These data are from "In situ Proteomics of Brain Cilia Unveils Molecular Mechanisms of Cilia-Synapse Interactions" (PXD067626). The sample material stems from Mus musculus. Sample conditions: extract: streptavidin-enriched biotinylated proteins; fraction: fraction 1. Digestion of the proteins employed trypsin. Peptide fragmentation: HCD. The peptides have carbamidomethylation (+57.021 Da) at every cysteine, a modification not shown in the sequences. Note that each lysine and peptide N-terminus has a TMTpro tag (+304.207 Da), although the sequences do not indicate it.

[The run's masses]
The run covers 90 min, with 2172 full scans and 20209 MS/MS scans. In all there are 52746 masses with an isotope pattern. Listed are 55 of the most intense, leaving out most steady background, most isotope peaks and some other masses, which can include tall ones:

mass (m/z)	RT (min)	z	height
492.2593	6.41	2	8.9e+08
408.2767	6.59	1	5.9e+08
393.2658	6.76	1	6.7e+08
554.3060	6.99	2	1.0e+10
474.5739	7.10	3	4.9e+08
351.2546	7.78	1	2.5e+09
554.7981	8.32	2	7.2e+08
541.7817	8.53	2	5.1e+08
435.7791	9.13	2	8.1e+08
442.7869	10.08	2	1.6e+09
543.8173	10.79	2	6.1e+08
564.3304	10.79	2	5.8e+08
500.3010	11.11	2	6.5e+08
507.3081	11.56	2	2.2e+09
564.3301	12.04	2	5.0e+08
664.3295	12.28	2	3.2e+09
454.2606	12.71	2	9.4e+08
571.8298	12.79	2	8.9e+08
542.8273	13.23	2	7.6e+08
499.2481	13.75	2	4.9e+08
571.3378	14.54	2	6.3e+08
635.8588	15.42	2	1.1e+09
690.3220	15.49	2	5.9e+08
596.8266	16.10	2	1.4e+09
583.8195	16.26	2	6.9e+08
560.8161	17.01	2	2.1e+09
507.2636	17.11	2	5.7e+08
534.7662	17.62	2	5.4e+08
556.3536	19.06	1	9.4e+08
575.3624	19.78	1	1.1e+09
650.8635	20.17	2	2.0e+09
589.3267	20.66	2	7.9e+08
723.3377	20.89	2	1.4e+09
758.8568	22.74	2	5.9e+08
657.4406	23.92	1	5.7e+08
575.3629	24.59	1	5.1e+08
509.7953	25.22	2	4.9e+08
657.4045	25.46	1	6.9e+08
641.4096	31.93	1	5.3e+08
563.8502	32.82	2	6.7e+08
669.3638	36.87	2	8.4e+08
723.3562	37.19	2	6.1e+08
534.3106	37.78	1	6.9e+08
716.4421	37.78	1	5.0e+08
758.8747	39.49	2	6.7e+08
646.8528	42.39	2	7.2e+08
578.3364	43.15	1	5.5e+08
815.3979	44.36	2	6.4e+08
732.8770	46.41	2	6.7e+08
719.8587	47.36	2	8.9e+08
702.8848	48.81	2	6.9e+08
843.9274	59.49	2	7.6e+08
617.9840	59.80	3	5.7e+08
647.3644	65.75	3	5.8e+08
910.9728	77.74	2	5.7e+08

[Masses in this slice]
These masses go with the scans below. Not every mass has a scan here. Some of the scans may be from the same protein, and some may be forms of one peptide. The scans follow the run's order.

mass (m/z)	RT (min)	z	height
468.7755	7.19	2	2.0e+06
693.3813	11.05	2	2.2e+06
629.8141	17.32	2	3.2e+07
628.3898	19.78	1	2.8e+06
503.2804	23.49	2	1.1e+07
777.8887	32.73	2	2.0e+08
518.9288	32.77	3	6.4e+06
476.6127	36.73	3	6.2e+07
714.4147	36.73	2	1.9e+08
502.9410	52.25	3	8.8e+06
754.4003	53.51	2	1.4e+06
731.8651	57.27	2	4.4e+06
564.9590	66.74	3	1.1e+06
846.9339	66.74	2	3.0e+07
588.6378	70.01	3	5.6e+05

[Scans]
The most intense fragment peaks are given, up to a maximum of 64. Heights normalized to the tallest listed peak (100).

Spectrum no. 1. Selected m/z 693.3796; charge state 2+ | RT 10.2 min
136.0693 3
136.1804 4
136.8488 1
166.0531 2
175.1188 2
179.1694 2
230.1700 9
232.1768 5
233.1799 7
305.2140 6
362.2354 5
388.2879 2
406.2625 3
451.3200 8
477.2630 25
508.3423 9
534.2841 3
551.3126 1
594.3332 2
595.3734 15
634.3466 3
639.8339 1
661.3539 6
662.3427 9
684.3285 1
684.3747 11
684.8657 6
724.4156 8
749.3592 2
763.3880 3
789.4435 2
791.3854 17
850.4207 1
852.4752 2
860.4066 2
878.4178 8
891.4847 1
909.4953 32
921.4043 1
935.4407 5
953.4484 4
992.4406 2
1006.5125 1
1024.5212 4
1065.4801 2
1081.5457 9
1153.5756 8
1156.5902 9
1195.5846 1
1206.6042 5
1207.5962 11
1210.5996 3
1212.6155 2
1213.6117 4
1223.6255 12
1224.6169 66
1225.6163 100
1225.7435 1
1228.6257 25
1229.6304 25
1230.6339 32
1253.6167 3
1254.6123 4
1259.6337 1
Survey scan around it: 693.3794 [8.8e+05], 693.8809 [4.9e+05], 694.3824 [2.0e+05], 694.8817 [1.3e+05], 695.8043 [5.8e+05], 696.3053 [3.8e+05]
Interpreted peaks:
m/z 451.3200: y1 +K
m/z 508.3423: y2 +G
m/z 595.3734: y3 +S
m/z 724.4156: y4 +E
m/z 852.4752: y5 +Q
m/z 909.4953: y6 +G
m/z 1024.5212: y7 +N[+0.9840]
m/z 362.2354: b1 +G
m/z 477.2630: b2 +N[+0.9840]
m/z 534.2841: b3 +G
m/z 662.3427: b4 +Q
m/z 791.3854: b5 +E
m/z 878.4178: b6 +S
m/z 935.4407: b7 +G
m/z 891.4847: y6-H2O
m/z 1006.5125: y7-H2O
m/z 860.4066: b6-H2O
m/z 634.3466: a4
m/z 763.3880: a5
m/z 850.4207: a6
m/z 684.3747: p-H2O^2
m/z 684.8657: p-NH3^2
m/z 305.2140: cleaved tag
Ranked matches: {"GN[+0.9840]GQESGK": "99%"}
Protein: Rab3 GTPase-activating protein catalytic subunit (Rab3gap1, Q80UJ7)

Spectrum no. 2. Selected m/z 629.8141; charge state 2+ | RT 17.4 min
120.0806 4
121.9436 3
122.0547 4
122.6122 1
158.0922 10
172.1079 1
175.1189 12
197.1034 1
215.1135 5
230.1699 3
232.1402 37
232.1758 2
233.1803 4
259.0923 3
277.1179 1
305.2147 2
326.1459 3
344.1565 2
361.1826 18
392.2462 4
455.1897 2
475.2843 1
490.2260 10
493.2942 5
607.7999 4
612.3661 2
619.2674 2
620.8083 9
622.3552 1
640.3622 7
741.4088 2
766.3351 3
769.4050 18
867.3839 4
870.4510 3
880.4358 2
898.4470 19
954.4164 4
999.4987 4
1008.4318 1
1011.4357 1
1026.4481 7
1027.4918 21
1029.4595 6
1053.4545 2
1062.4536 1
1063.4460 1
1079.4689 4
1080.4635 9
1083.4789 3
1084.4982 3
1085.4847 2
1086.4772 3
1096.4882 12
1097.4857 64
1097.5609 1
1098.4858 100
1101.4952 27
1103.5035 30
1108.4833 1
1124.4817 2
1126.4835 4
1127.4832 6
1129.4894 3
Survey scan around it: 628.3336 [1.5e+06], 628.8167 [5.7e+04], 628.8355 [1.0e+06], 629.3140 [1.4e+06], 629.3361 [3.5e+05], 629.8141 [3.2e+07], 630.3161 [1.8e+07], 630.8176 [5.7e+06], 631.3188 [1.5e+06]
Interpreted peaks:
m/z 175.1189: y1 +R
m/z 232.1402: y2 +G
m/z 361.1826: y3 +E
m/z 490.2260: y4 +E
m/z 619.2674: y5 +E
m/z 766.3351: y6 +F
m/z 867.3839: y7 +T
m/z 392.2462: b1 +S
m/z 493.2942: b2 +T
m/z 640.3622: b3 +F
m/z 769.4050: b4 +E
m/z 898.4470: b5 +E
m/z 1027.4918: b6 +E
m/z 158.0922: y1-NH3
m/z 215.1135: y2-NH3
m/z 344.1565: y3-NH3
m/z 475.2843: b2-H2O
m/z 622.3552: b3-H2O
m/z 880.4358: b5-H2O
m/z 612.3661: a3
m/z 741.4088: a4
m/z 870.4510: a5
m/z 999.4987: a6
m/z 620.8083: p-H2O^2
m/z 120.0806: Imm-F
m/z 305.2147: cleaved tag
Ranked matches: {"STFEEEGR": "99%"}
Protein: Rab3 GTPase-activating protein catalytic subunit (Rab3gap1, Q80UJ7)

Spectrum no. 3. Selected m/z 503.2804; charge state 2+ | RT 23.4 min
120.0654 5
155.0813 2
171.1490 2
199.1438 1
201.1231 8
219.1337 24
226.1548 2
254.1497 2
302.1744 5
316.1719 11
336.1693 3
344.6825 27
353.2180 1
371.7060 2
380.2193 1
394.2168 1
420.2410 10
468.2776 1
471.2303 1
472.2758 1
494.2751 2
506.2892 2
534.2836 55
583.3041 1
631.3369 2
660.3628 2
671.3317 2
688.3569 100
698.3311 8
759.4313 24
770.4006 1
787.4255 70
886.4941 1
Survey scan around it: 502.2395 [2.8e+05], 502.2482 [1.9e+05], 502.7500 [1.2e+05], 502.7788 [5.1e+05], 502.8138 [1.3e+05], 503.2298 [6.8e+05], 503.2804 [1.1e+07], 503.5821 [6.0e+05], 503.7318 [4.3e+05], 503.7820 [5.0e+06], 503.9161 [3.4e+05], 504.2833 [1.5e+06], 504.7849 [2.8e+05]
Interpreted peaks:
m/z 120.0654: y1 +T
m/z 219.1337: y2 +V
m/z 472.2758: y5 +PGV
m/z 420.2410: b1 +D
m/z 534.2836: b2 +N
m/z 631.3369: b3 +P
m/z 688.3569: b4 +G
m/z 787.4255: b5 +V
m/z 886.4941: b6 +V
m/z 201.1231: y2-H2O
m/z 671.3317: b4-NH3
m/z 770.4006: b5-NH3
m/z 506.2892: a2
m/z 660.3628: a4
m/z 759.4313: a5
m/z 494.2751: p-H2O^2
m/z 155.0813: PG internal
m/z 171.1490: VV-CO internal
m/z 199.1438: VV internal
m/z 254.1497: PGV internal
m/z 353.2180: PGVV internal
Ranked matches: {"DNPGVVT": "99%"}
Protein: Ubiquitin-like modifier-activating enzyme 1 (Uba1, Q02053)

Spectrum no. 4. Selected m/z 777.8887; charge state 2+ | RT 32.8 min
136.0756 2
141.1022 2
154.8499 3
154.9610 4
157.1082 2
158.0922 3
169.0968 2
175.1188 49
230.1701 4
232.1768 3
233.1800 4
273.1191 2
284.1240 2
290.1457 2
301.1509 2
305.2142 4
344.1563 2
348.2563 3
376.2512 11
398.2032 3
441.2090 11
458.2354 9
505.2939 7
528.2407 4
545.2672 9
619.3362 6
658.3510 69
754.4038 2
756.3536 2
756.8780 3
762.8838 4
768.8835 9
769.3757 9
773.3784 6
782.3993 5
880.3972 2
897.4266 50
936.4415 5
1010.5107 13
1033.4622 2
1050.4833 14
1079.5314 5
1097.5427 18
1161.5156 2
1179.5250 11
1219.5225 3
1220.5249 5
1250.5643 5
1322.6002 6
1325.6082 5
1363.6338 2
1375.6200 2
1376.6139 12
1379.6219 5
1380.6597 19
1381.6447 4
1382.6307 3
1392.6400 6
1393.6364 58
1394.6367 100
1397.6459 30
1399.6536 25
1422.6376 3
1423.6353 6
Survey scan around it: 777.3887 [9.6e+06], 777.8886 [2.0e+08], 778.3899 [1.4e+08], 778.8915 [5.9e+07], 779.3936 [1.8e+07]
Interpreted peaks:
m/z 175.1188: y1 +R
m/z 290.1457: y2 +D
m/z 458.2354: y4 +PA
m/z 545.2672: y5 +S
m/z 658.3510: y6 +I
m/z 773.3784: y7 +D
m/z 936.4415: y8 +Y
m/z 1050.4833: y9 +N
m/z 1179.5250: y10 +E
m/z 376.2512: b1 +A
m/z 505.2939: b2 +E
m/z 619.3362: b3 +N
m/z 782.3993: b4 +Y
m/z 897.4266: b5 +D
m/z 1010.5107: b6 +I
m/z 1097.5427: b7 +S
m/z 1380.6597: b10 +PAD
m/z 157.1082: y1-H2O
m/z 158.0922: y1-NH3
m/z 273.1191: y2-NH3
m/z 344.1563: y3-NH3
m/z 441.2090: y4-NH3
m/z 528.2407: y5-NH3
m/z 756.3536: y7-NH3
m/z 1033.4622: y9-NH3
m/z 1161.5156: y10-H2O
m/z 880.3972: b5-NH3
m/z 1079.5314: b7-H2O
m/z 1363.6338: b10-NH3
m/z 348.2563: a1
m/z 754.4038: a4
m/z 768.8835: p-H2O^2
m/z 769.3757: p-NH3^2
m/z 141.1022: PA-CO internal
m/z 169.0968: PA internal
m/z 284.1240: PAD internal
m/z 136.0756: Imm-Y
m/z 305.2142: cleaved tag
Ranked matches: {"AENYDISPADR": "99%"}
Protein: Ubiquitin-like modifier-activating enzyme 1 (Uba1, Q02053)

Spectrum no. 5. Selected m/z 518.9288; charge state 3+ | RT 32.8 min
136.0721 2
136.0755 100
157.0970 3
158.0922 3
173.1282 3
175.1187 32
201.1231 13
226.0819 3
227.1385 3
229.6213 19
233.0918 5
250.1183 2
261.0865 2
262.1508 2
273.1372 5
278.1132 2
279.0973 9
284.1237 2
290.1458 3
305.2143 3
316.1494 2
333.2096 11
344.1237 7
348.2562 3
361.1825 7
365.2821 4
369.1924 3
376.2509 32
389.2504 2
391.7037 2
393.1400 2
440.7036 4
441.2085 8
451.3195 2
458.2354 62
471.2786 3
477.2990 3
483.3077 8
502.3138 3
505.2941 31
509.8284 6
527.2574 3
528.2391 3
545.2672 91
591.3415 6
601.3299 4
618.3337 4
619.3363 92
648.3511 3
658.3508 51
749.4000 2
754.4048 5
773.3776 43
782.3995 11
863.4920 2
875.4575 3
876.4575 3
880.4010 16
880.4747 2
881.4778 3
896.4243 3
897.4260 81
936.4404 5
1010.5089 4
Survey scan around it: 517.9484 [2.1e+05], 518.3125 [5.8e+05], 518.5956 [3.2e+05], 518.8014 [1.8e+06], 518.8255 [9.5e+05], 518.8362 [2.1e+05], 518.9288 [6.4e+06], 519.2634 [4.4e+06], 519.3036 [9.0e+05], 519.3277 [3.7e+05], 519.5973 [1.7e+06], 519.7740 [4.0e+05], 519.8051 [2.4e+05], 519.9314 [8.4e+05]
Same neutral mass as scan 4, at another charge and at about the same time. Shared peaks include scan 4's b6, y1, y2, y4, y5, y6, y7 and y8.
Interpreted peaks:
m/z 175.1187: y1 +R
m/z 290.1458: y2 +D
m/z 361.1825: y3 +A
m/z 458.2354: y4 +P
m/z 229.6213: y4^2
m/z 545.2672: y5 +S
m/z 273.1372: y5^2
m/z 658.3508: y6 +I
m/z 773.3776: y7 +D
m/z 936.4404: y8 +Y
m/z 376.2509: b1 +A
m/z 505.2941: b2 +E
m/z 619.3363: b3 +N
m/z 782.3995: b4 +Y
m/z 897.4260: b5 +D
m/z 1010.5089: b6 +I
m/z 158.0922: y1-NH3
m/z 441.2085: y4-NH3
m/z 527.2574: y5-H2O
m/z 528.2391: y5-NH3
m/z 601.3299: b3-H2O
m/z 880.4010: b5-NH3
m/z 348.2562: a1
m/z 477.2990: a2
m/z 591.3415: a3
m/z 754.4048: a4
m/z 173.1282: IS-CO internal
m/z 201.1231: IS internal
m/z 250.1183: NY-CO internal
m/z 278.1132: NY internal
m/z 279.0973: YD internal
m/z 284.1237: PAD internal
m/z 316.1494: DIS internal
m/z 393.1400: NYD internal
m/z 136.0755: Imm-Y
m/z 305.2143: cleaved tag
Ranked matches: {"AENYDISPADR": "99%"}
Protein: Ubiquitin-like modifier-activating enzyme 1 (Uba1, Q02053)

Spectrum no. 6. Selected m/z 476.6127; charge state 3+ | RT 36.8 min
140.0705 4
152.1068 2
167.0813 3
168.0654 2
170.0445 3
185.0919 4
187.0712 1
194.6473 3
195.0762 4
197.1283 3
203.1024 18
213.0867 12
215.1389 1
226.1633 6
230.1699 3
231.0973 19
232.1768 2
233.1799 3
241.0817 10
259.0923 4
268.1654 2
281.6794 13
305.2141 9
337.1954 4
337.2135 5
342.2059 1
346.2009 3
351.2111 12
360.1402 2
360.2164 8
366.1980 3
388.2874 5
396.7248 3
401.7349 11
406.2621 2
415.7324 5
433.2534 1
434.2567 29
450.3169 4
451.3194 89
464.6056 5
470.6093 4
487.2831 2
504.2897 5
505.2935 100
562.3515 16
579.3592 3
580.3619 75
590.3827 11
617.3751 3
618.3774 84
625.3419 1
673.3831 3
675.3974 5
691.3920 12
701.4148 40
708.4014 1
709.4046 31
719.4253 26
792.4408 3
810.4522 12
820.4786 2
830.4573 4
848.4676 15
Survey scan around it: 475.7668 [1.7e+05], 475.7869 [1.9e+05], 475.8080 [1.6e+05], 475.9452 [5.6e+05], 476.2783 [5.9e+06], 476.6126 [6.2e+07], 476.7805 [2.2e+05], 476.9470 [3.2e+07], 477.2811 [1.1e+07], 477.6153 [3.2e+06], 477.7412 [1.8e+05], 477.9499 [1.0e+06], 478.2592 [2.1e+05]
Interpreted peaks:
m/z 451.3194: y1 +K
m/z 226.1633: y1^2
m/z 580.3619: y2 +E
m/z 709.4046: y3 +E
m/z 810.4522: y4 +T
m/z 434.2567: b1 +E
m/z 505.2935: b2 +A
m/z 618.3774: b3 +L
m/z 719.4253: b4 +T
m/z 848.4676: b5 +E
m/z 562.3515: y2-H2O
m/z 281.6794: y2-H2O^2
m/z 691.3920: y3-H2O
m/z 346.2009: y3-H2O^2
m/z 792.4408: y4-H2O
m/z 396.7248: y4-H2O^2
m/z 487.2831: b2-H2O
m/z 701.4148: b4-H2O
m/z 830.4573: b5-H2O
m/z 406.2621: a1
m/z 590.3827: a3
m/z 820.4786: a5
m/z 470.6093: p-H2O^3
m/z 197.1283: LT-H2O internal
m/z 203.1024: TE-CO internal
m/z 213.0867: TE-H2O internal
m/z 215.1389: LT internal
m/z 231.0973: TE internal
m/z 241.0817: EE-H2O internal
m/z 259.0923: EE internal
m/z 360.1402: TEE internal
m/z 305.2141: cleaved tag
Ranked matches: {"EALTEEK": "99%"}
Protein: Ubiquitin-like modifier-activating enzyme 1 (Uba1, Q02053)

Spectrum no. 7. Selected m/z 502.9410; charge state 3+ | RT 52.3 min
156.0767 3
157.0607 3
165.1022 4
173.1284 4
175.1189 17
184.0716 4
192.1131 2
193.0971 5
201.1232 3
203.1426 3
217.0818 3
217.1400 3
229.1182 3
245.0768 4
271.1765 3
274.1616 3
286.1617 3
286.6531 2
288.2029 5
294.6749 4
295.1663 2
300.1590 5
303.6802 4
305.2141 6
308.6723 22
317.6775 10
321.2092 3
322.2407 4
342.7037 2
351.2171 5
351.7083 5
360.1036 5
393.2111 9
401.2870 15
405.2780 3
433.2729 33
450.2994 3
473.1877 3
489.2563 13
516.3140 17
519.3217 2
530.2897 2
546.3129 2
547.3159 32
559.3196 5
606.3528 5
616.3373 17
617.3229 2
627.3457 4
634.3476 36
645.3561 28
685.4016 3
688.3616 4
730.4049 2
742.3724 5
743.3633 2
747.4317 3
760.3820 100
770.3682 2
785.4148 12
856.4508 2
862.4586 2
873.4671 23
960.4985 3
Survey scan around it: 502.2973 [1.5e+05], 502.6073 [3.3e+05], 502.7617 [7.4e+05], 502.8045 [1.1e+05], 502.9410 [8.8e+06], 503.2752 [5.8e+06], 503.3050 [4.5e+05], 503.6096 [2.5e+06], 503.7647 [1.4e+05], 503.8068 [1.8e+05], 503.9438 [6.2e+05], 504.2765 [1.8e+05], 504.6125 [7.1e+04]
Interpreted peaks:
m/z 175.1189: y1 +R
m/z 288.2029: y2 +I
m/z 401.2870: y3 +L
m/z 516.3140: y4 +D
m/z 645.3561: y5 +E
m/z 760.3820: y6 +D
m/z 873.4671: y7 +L
m/z 960.4985: y8 +S
m/z 433.2729: b1 +Q
m/z 547.3159: b2 +N
m/z 634.3476: b3 +S
m/z 747.4317: b4 +L
m/z 862.4586: b5 +D
m/z 271.1765: y2-NH3
m/z 627.3457: y5-H2O
m/z 742.3724: y6-H2O
m/z 743.3633: y6-NH3
m/z 530.2897: b2-NH3
m/z 616.3373: b3-H2O
m/z 617.3229: b3-NH3
m/z 730.4049: b4-NH3
m/z 405.2780: a1
m/z 519.3217: a2
m/z 606.3528: a3
m/z 173.1284: SL-CO internal
m/z 201.1232: SL internal
m/z 217.0818: DE-CO internal
m/z 229.1182: LD internal
m/z 245.0768: DE internal
m/z 360.1036: DED internal
m/z 473.1877: LDED internal
m/z 305.2141: cleaved tag
Ranked matches: {"QNSLDEDLIR": "99%"}
Protein: Ubiquitin-like modifier-activating enzyme 1 (Uba1, Q02053)

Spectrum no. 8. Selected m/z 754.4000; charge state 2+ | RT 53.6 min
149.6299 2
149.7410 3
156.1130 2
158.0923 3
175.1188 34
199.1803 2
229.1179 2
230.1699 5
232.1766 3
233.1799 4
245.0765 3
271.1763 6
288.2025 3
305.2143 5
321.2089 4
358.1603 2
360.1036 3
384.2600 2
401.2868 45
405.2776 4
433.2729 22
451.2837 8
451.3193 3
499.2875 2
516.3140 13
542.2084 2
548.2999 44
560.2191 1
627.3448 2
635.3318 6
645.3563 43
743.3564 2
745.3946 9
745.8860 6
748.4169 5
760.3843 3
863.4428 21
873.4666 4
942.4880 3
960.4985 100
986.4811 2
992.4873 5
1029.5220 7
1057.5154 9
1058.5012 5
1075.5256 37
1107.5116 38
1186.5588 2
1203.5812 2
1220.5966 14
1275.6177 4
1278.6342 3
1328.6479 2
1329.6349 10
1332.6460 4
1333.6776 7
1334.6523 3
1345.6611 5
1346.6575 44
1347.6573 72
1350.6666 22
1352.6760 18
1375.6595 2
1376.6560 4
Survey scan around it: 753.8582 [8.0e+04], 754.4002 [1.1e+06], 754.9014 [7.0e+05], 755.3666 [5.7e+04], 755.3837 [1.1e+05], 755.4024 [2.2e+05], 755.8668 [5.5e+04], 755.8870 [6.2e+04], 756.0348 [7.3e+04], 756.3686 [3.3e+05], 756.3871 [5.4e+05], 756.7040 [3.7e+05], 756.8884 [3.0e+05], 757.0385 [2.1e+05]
Relative to scan 7, the neutral mass is about 0.98 Da heavier. Shared peaks include that scan's y1, y2, y3, y4, y5, y6, y7 and y8. Shifted by that mass: scan 7's b2 to 548.2999, b3 to 635.3318, b4 to 748.4169, b5 to 863.4428.
Interpreted peaks:
m/z 175.1188: y1 +R
m/z 288.2025: y2 +I
m/z 401.2868: y3 +L
m/z 516.3140: y4 +D
m/z 645.3563: y5 +E
m/z 760.3843: y6 +D
m/z 873.4666: y7 +L
m/z 960.4985: y8 +S
m/z 1075.5256: y9 +N[+0.9840]
m/z 433.2729: b1 +Q
m/z 548.2999: b2 +N[+0.9840]
m/z 635.3318: b3 +S
m/z 748.4169: b4 +L
m/z 863.4428: b5 +D
m/z 992.4873: b6 +E
m/z 1107.5116: b7 +D
m/z 1220.5966: b8 +L
m/z 1333.6776: b9 +I
m/z 158.0923: y1-NH3
m/z 271.1763: y2-NH3
m/z 384.2600: y3-NH3
m/z 499.2875: y4-NH3
m/z 627.3448: y5-H2O
m/z 743.3564: y6-NH3
m/z 942.4880: y8-H2O
m/z 1057.5154: y9-H2O
m/z 1058.5012: y9-NH3
m/z 405.2776: a1
m/z 745.3946: p-H2O^2
m/z 745.8860: p-NH3^2
m/z 229.1179: LD internal
m/z 245.0765: DE internal
m/z 358.1603: LDE internal
m/z 360.1036: DED internal
m/z 305.2143: cleaved tag
Ranked matches: {"QN[+0.9840]SLDEDLIR": "99%"}
Protein: Ubiquitin-like modifier-activating enzyme 1 (Uba1, Q02053)

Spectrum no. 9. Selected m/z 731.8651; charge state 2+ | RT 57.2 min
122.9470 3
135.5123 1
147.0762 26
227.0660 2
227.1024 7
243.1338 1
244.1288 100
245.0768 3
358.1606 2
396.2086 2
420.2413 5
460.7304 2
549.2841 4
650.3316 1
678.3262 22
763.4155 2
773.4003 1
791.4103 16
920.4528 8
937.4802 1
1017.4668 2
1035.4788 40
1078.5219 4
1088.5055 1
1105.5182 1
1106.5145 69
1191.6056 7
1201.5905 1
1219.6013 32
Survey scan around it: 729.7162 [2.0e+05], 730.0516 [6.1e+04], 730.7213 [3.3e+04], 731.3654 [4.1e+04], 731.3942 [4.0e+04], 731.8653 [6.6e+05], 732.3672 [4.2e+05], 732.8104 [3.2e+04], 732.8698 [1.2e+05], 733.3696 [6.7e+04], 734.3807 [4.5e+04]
Interpreted peaks:
m/z 147.0762: y1 +Q
m/z 244.1288: y2 +P
m/z 420.2413: b1 +D
m/z 549.2841: b2 +E
m/z 678.3262: b3 +E
m/z 791.4103: b4 +L
m/z 920.4528: b5 +E
m/z 1035.4788: b6 +D
m/z 1106.5145: b7 +A
m/z 1219.6013: b8 +I
m/z 227.1024: y2-NH3
m/z 773.4003: b4-H2O
m/z 1017.4668: b6-H2O
m/z 1088.5055: b7-H2O
m/z 1201.5905: b8-H2O
m/z 650.3316: a3
m/z 763.4155: a4
m/z 1078.5219: a7
m/z 1191.6056: a8
m/z 227.0660: ED-H2O internal
m/z 243.1338: EL internal
m/z 245.0768: ED internal
m/z 358.1606: LED internal
Ranked matches: {"DEELEDAIPQ": "99%"}
Protein: Rab3 GTPase-activating protein catalytic subunit (Rab3gap1, Q80UJ7)

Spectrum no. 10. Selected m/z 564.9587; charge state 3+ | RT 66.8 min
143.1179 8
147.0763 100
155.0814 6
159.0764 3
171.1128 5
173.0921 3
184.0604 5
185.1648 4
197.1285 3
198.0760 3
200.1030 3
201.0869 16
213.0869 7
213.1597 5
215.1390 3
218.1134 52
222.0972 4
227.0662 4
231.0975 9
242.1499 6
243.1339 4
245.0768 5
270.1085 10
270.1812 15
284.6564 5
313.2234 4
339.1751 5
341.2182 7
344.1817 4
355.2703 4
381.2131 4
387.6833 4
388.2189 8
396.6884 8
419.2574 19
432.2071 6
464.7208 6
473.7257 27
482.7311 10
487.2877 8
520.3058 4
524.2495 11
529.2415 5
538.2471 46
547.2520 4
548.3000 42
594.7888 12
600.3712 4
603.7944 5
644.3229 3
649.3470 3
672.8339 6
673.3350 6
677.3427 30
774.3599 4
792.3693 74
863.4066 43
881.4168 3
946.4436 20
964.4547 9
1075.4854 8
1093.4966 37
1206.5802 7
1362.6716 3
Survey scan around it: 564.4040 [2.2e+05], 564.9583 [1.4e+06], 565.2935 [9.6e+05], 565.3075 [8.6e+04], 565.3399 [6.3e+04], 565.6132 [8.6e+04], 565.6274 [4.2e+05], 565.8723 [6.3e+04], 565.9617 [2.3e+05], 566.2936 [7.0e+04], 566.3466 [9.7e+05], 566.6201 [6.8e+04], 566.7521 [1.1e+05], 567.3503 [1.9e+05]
Interpreted peaks:
m/z 147.0763: y1 +Q
m/z 218.1134: y2 +A
m/z 388.2189: y4 +GL
m/z 487.2877: y5 +V
m/z 600.3712: y6 +L
m/z 419.2574: b1 +N
m/z 548.3000: b2 +E
m/z 677.3427: b3 +E
m/z 792.3693: b4 +D
m/z 863.4066: b5 +A
m/z 964.4547: b6 +T
m/z 1093.4966: b7 +E
m/z 1206.5802: b8 +L
m/z 1362.6716: b10 +VG
m/z 200.1030: y2-H2O
m/z 201.0869: y2-NH3
m/z 774.3599: b4-H2O
m/z 946.4436: b6-H2O
m/z 1075.4854: b7-H2O
m/z 520.3058: a2
m/z 649.3470: a3
m/z 143.1179: GL-CO internal
m/z 155.0814: AT-H2O internal
m/z 171.1128: GL internal
m/z 173.0921: AT internal
m/z 185.1648: LV-CO internal
m/z 213.0869: TE-H2O internal
m/z 213.1597: LV internal
m/z 215.1390: EL-CO internal
m/z 227.0662: ED-H2O internal
m/z 231.0975: TE internal
m/z 242.1499: GLA internal
m/z 243.1339: EL internal
m/z 245.0768: ED internal
m/z 270.1812: LVG internal
m/z 341.2182: VGLA internal
m/z 344.1817: TEL internal
Ranked matches: {"NEEDATELVGLAQ": "99%"}
Protein: Ubiquitin-like modifier-activating enzyme 1 (Uba1, Q02053)

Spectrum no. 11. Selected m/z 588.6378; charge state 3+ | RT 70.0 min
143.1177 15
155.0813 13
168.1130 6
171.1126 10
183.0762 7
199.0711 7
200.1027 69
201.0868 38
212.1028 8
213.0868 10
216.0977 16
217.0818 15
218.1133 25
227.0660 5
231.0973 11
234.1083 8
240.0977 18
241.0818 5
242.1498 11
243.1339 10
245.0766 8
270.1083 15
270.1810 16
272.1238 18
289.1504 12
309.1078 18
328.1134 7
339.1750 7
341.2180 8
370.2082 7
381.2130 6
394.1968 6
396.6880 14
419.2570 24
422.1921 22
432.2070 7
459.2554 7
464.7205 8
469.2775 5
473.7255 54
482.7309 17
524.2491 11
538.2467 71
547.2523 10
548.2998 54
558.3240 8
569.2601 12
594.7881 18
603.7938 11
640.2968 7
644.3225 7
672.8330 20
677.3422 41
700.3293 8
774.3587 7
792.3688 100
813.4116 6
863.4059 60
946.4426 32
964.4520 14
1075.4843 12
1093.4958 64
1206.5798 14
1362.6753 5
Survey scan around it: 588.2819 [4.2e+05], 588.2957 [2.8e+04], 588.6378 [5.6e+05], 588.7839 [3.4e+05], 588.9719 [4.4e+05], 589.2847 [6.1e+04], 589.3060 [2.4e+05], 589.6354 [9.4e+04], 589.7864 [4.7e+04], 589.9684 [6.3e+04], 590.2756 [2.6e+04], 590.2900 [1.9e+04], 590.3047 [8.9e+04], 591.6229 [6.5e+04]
Compared with scan 10, the neutral mass is about 71.04 Da heavier. The peaks in common include that scan's b2, b3, b4, b5, b6, b7, b8 and b10. Moved by the same mass: that scan's y1 to 218.1133 (y2 here), y2 to 289.1504 (y3 here), y4 to 459.2554 (y5 here), y5 to 558.3240 (y6 here).
Interpreted peaks:
m/z 218.1133: y2 +QA
m/z 289.1504: y3 +A
m/z 459.2554: y5 +GL
m/z 558.3240: y6 +V
m/z 419.2570: b1 +N
m/z 548.2998: b2 +E
m/z 677.3422: b3 +E
m/z 792.3688: b4 +D
m/z 863.4059: b5 +A
m/z 964.4520: b6 +T
m/z 1093.4958: b7 +E
m/z 1206.5798: b8 +L
m/z 1362.6753: b10 +VG
m/z 200.1027: y2-H2O
m/z 201.0868: y2-NH3
m/z 272.1238: y3-NH3
m/z 774.3587: b4-H2O
m/z 946.4426: b6-H2O
m/z 1075.4843: b7-H2O
m/z 143.1177: GL-CO internal
m/z 171.1126: GL internal
m/z 213.0868: TE-H2O internal
m/z 217.0818: ED-CO internal
m/z 227.0660: ED-H2O internal
m/z 231.0973: TE internal
m/z 242.1498: GLA internal
m/z 243.1339: EL internal
m/z 245.0766: ED internal
m/z 270.1810: LVG internal
m/z 341.2180: VGLA internal
m/z 370.2082: GLAQ internal
Ranked matches: {"NEEDATELVGLAQA": "99%"}
Protein: Ubiquitin-like modifier-activating enzyme 1 (Uba1, Q02053)

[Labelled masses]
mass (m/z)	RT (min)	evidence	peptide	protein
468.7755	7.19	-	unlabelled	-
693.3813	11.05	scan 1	GN[+0.9840]GQESGK	Rab3gap1
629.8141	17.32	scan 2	STFEEEGR	Rab3gap1
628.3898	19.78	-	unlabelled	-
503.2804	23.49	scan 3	DNPGVVT	Uba1
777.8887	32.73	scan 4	AENYDISPADR	Uba1
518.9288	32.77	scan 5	AENYDISPADR	Uba1
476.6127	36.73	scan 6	EALTEEK	Uba1
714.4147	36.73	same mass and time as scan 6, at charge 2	EALTEEK	Uba1
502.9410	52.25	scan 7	QNSLDEDLIR	Uba1
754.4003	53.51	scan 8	QN[+0.9840]SLDEDLIR	Uba1
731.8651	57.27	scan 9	DEELEDAIPQ	Rab3gap1
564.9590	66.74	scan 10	NEEDATELVGLAQ	Uba1
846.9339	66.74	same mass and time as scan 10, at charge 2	NEEDATELVGLAQ	Uba1
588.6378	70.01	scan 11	NEEDATELVGLAQA	Uba1

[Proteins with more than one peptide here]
- Scans 1, 2 and 9: 3 peptides of Rab3 GTPase-activating protein catalytic subunit (Rab3gap1, Q80UJ7). These scans cover residues 90-99, 348-355 and 597-604 of its 981 residues.
- Scans 3, 4, 5, 6, 7, 8, 10 and 11: 6 peptides of Ubiquitin-like modifier-activating enzyme 1 (Uba1, Q02053). These scans cover residues 227-233, 351-364, 375-384, 437-443 and 870-880 of its 1058 residues.